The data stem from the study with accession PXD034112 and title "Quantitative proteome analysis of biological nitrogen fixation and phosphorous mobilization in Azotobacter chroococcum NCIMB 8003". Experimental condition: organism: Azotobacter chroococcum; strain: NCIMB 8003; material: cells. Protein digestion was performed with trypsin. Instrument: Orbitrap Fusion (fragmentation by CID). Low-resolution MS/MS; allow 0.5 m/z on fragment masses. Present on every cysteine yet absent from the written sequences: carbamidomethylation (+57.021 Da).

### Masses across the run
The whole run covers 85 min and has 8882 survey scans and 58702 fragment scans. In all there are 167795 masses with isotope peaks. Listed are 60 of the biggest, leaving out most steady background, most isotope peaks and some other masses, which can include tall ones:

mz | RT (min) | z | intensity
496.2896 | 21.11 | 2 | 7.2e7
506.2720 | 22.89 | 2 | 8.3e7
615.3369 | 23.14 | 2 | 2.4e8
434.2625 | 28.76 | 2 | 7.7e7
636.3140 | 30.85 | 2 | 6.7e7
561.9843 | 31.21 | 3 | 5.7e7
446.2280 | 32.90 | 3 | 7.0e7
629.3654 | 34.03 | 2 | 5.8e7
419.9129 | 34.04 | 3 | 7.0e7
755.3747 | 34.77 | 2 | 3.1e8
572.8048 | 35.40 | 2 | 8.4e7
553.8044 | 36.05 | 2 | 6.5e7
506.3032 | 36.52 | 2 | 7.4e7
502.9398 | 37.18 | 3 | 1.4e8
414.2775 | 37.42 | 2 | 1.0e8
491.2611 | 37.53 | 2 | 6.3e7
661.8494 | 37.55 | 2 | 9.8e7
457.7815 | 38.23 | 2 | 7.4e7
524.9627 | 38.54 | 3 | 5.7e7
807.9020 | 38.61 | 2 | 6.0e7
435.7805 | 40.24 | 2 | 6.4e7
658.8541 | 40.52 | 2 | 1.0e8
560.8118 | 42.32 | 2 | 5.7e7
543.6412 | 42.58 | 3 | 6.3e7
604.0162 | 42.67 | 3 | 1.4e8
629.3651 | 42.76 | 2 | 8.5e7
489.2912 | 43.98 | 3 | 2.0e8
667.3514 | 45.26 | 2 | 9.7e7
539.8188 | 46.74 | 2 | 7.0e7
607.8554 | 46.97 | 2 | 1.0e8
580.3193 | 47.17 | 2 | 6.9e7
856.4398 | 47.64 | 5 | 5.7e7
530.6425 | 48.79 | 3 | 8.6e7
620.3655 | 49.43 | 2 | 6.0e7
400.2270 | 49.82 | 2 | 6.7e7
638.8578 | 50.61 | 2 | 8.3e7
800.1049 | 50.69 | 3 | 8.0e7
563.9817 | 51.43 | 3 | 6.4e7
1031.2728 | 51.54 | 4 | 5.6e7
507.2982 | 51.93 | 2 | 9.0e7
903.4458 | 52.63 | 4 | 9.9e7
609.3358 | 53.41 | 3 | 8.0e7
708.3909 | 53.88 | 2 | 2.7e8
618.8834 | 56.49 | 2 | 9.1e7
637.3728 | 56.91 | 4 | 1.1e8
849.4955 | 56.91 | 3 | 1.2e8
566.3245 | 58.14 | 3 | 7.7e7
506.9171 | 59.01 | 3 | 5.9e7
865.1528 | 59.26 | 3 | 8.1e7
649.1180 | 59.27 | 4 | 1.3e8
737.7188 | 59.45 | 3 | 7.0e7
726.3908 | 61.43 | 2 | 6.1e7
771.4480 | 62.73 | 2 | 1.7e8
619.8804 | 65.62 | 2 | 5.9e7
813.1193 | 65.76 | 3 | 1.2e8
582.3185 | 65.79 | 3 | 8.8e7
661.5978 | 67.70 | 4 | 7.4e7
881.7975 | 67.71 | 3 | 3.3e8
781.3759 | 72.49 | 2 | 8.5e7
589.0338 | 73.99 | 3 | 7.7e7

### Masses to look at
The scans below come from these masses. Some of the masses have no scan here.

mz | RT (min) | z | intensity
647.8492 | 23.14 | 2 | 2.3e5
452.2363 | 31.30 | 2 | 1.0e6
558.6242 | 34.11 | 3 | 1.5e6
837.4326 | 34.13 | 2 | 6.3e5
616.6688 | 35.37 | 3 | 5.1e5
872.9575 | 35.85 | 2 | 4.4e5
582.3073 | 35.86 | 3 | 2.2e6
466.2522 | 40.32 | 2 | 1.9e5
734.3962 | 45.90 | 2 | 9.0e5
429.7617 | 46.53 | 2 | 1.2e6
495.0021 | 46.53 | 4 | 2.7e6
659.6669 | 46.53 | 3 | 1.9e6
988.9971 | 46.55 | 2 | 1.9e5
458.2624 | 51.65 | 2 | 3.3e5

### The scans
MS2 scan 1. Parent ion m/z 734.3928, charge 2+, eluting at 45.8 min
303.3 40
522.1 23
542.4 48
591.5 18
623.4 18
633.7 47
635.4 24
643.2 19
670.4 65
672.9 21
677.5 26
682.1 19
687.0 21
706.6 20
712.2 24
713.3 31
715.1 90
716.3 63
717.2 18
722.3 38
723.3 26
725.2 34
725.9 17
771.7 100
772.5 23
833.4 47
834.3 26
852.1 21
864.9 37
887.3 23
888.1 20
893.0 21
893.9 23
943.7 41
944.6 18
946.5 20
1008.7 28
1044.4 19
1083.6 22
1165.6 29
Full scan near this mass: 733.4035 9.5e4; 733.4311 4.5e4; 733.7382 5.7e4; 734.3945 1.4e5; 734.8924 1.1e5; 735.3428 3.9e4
Peak annotations: y_9++ = 542.4; y_7 = 833.4; y_2 = 303.3; b_7 = 722.3; prec-H2O++ = 725.2; b_11 = 1165.6; y_7 isotope = 834.3; b_6 = 635.4; y_9 = 1083.6; y_8 = 946.5
Call: DGLVHISQISDQR
Confidence: 0.90

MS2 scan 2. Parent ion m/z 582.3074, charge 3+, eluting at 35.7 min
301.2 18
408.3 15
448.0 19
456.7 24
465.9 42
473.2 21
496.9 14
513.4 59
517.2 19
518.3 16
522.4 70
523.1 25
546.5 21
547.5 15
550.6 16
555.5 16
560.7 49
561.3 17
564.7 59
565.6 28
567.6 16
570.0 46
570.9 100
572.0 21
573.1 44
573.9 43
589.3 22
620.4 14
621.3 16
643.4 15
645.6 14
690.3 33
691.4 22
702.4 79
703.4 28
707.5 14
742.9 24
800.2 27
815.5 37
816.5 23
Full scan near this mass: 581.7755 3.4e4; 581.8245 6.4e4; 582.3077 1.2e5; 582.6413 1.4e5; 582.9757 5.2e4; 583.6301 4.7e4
Peak annotations: y_6 = 702.4; b_9++ = 522.4; b_9-H2O++ = 513.4; b_10-H2O++ = 570.0; b_8++ = 465.9; y_7 = 815.5; y_6 isotope = 703.4; y_9++ = 523.1; b_13++ = 742.9; b_8-H2O++ = 456.7; y_7 isotope = 816.5; y_5 = 589.3; b_11++ = 643.4; y_7++ = 408.3; b_12++ = 707.5
Call: ESREQATQIIEQANK
Confidence: 0.99

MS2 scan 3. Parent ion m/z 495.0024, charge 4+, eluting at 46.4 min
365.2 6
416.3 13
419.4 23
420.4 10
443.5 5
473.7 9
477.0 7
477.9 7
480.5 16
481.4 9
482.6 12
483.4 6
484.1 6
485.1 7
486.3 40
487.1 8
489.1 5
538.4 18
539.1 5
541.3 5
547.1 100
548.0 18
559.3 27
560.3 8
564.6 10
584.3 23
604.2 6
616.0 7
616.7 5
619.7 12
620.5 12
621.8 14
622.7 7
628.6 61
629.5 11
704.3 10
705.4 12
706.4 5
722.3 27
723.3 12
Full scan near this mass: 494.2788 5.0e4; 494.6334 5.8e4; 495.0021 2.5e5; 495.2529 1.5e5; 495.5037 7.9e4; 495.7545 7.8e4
Peak annotations: y_9++ = 547.1; y_10++ = 628.6; b_5 = 559.3; b_6 = 722.3; y_10+++ = 419.4; b_6 isotope = 723.3; b_6-NH3 = 705.4; b_6-H2O = 704.3; b_5 isotope = 560.3; b_6-NH3 isotope = 706.4
Call: LNTDDYYNFVDDKKVK
Confidence: 0.90

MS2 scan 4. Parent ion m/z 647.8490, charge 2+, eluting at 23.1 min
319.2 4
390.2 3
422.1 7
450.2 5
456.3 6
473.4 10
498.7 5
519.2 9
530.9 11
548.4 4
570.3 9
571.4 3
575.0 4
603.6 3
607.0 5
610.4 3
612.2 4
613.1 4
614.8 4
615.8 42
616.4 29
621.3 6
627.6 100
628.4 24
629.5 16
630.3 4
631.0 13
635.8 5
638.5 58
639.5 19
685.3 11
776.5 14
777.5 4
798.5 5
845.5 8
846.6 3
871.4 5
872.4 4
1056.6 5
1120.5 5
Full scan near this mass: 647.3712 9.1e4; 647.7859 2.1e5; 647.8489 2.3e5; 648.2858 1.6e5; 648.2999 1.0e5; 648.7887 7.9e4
Peak annotations: prec-H2O++ = 638.5; y_6 = 616.4; b_8 = 776.5; y_7-H2O = 685.3; y_5 = 519.2; y_11 = 1056.6; y_9 = 871.4; b_8 isotope = 777.5
Call: THGQPASPTTLGK
Confidence: 0.35
Could also be: YIRDLDESKR (prob. 0.10)
More than one peptide fits the precursor and some of the fragments.

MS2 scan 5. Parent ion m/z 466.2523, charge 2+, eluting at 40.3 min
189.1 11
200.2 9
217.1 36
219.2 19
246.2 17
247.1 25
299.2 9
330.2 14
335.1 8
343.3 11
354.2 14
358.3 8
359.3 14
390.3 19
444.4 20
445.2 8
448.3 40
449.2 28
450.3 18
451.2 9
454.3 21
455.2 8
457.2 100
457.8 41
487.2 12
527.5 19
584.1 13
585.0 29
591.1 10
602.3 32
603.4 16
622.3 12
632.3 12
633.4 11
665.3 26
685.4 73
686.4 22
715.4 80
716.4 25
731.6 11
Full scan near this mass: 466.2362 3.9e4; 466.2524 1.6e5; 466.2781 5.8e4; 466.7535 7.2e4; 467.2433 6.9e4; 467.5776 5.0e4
Peak annotations: prec-H2O++ = 457.2; y_6 = 715.4; b_2 = 217.1; y_5 = 602.3; y_6 isotope = 716.4; y_2 = 246.2; y_5 isotope = 603.4; y_3 = 359.3; b_3 = 330.2; y_4 = 487.2; a_2 = 189.1; y_6++ = 358.3; b_4 = 445.2
Call: SELDQLAR
Confidence: 0.85

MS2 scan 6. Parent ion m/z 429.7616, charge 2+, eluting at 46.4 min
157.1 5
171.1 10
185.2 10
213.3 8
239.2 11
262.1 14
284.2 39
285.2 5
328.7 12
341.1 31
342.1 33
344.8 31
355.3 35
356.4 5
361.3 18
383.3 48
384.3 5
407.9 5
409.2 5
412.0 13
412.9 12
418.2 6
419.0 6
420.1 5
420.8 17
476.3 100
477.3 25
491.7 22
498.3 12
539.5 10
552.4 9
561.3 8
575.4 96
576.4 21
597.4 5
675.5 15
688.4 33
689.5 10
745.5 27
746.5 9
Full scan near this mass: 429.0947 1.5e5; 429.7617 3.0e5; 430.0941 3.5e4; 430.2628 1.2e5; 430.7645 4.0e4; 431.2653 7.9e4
Peak annotations: y_4 = 476.3; y_5 = 575.4; b_4 = 383.3; b_3 = 284.2; y_6 = 688.4; y_6++ = 344.8; y_7 = 745.5; y_4 isotope = 477.3; y_5 isotope = 576.4; y_3 = 361.3; prec-H2O++ = 420.8; y_2 = 262.1; b_5 = 498.3; y_6 isotope = 689.5; b_2 = 171.1; y_7 isotope = 746.5; b_4 isotope = 384.3; b_6 = 597.4; y_1-H2O = 157.1
Call: LGLVDVSR
Confidence: 0.99

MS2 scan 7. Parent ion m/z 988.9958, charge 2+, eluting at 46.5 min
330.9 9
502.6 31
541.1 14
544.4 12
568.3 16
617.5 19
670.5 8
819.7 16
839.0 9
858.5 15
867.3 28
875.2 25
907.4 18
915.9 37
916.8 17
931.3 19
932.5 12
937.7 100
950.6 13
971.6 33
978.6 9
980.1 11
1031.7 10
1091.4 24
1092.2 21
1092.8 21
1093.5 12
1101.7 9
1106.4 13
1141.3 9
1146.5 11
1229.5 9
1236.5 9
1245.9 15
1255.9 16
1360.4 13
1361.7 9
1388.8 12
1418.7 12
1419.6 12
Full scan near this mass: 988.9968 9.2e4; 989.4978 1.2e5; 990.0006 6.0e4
Peak annotations: b_15++ = 915.9; a_8 = 971.6; y_4 = 502.6; y_9 = 1092.8; y_5 = 617.5; y_10 = 1255.9; b_10 = 1245.9; y_11 = 1418.7; y_11 isotope = 1419.6; b_9 = 1146.5; prec-H2O++ = 980.1; y_8 = 978.6
Call: LNTDDYYNFVDDKKVK
Confidence: 0.99

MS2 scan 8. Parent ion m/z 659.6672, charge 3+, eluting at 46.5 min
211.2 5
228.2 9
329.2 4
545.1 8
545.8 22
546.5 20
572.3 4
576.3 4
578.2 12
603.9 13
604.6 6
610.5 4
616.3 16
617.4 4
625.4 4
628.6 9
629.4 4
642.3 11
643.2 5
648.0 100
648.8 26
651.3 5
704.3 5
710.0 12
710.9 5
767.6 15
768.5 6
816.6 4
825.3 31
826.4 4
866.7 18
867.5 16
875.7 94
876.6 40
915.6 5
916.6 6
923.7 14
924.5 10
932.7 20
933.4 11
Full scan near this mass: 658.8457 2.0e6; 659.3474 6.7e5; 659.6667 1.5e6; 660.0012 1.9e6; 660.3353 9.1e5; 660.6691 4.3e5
Peak annotations: y_14++ = 875.7; y_13++ = 825.3; y_15++ = 932.7; b_14++ or y_14-H2O++ = 866.7; y_12++ = 767.6; y_15-H2O++ = 923.7; b_14+++ or y_14-H2O+++ = 578.2; y_11++ = 710.0; y_10++ = 628.6; b_2 = 228.2; b_6-H2O = 704.3; b_2-NH3 = 211.2; b_3 = 329.2
Call: LNTDDYYNFVDDKKVK
Confidence: 0.99

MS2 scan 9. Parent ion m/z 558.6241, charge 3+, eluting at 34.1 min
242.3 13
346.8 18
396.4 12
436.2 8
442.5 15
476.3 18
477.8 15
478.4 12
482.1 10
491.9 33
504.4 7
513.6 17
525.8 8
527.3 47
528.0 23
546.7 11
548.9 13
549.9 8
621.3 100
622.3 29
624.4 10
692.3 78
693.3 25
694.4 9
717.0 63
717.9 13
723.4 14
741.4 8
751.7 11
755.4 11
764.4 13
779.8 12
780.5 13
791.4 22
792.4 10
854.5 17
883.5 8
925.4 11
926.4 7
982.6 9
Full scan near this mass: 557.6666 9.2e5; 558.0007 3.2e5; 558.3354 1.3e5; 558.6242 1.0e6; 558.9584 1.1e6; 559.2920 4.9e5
Peak annotations: y_5 = 621.3; y_6 = 692.3; y_13++ = 717.0; b_10++ = 527.3; b_9++ = 491.9; y_5 isotope = 622.3; y_6 isotope = 693.3; y_7 = 791.4; y_6++ = 346.8; y_8++ = 476.3; b_8++ = 442.5; b_7 = 723.4; b_14++ = 764.4; b_2 = 242.3; y_7++ = 396.4; b_14-H2O++ = 755.4; b_6 = 624.4; y_7 isotope = 792.4; b_9 = 982.6; y_9++ = 525.8; y_3 = 436.2; b_8 = 883.5
Call: LKPVGEVCVAGQECK
Confidence: 0.99

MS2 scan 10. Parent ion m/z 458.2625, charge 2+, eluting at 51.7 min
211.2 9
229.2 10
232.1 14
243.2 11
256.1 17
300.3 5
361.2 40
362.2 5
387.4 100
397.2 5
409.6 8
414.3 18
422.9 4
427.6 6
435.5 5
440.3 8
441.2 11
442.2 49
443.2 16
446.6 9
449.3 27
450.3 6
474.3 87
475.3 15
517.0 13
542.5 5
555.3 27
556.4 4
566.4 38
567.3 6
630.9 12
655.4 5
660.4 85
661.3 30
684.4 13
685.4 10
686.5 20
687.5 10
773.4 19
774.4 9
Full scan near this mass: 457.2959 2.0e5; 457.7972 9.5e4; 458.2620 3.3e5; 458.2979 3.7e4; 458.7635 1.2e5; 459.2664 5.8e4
Peak annotations: y_6++ = 387.4; y_4 = 474.3; y_5 = 660.4; b_4 = 442.2; y_3 = 361.2; y_5 isotope = 661.3; b_5 = 555.3; prec-H2O++ = 449.3; y_6 = 773.4; b_3 = 256.1; b_4 isotope = 443.2; y_4 isotope = 475.3; y_2 = 232.1; b_6 = 684.4; y_6 isotope = 774.4; y_3 isotope = 362.2; b_5 isotope = 556.4; y_7++ = 422.9
Call: AALWLEGR
Confidence: 0.99

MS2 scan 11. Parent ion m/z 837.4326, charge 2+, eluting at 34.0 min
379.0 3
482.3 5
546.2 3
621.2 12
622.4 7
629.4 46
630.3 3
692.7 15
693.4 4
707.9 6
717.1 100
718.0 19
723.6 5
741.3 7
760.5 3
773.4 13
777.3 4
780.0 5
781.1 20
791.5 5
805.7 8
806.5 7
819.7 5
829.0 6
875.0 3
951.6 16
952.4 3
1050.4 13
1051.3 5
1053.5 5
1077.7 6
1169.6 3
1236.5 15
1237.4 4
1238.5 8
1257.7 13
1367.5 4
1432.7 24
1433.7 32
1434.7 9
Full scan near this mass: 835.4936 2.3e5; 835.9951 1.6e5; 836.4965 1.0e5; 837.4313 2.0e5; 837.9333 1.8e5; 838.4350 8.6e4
The same neutral mass as scan 9, at another charge and at about the same time. The peaks in common include that scan's b_7, y_5, y_7 and y_13++.
Peak annotations: y_13++ = 717.1; y_13 = 1432.7; y_14++ = 781.1; y_8 = 951.6; y_11 = 1236.5; y_9 = 1050.4; y_7-H2O = 773.4; y_5 = 621.2; b_12 = 1238.5; y_13-H2O++ = 707.9; b_10 = 1053.5; y_7 = 791.5; b_7 = 723.6; y_9 isotope = 1051.3; b_13 = 1367.5; y_11 isotope = 1237.4; y_8 isotope = 952.4; y_4-H2O = 546.2
Call: LKPVGEVCVAGQECK
Confidence: 0.99

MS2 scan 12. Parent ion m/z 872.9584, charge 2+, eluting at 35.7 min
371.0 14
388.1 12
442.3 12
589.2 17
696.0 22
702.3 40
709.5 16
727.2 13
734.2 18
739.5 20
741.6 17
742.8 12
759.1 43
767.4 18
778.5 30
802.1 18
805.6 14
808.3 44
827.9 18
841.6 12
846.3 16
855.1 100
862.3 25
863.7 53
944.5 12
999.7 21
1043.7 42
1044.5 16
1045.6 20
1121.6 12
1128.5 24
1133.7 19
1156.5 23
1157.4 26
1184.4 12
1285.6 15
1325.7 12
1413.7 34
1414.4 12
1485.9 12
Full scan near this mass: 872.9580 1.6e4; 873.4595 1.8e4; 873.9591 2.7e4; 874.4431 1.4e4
Peak annotations: prec-H2O++ = 863.7; y_14++ = 808.3; b_9 = 1043.7; y_6 = 702.3; b_12 = 1413.7; a_10 = 1128.5; b_10 = 1156.5; y_5 = 589.2; b_11 = 1285.6; y_4-H2O = 442.3
Call: ESREQATQIIEQANK
Confidence: 0.99

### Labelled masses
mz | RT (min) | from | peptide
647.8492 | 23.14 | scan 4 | THGQPASPTTLGK (only a guess)
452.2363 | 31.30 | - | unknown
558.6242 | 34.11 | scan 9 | LKPVGEVCVAGQECK
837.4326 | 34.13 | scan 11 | LKPVGEVCVAGQECK
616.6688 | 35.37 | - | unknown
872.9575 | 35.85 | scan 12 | ESREQATQIIEQANK
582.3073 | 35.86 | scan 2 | ESREQATQIIEQANK
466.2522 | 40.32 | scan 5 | SELDQLAR
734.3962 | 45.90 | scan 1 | DGLVHISQISDQR
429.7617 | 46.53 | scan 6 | LGLVDVSR
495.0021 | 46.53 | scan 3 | LNTDDYYNFVDDKKVK
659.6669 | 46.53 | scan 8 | LNTDDYYNFVDDKKVK
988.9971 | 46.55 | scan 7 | LNTDDYYNFVDDKKVK
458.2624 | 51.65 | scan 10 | AALWLEGR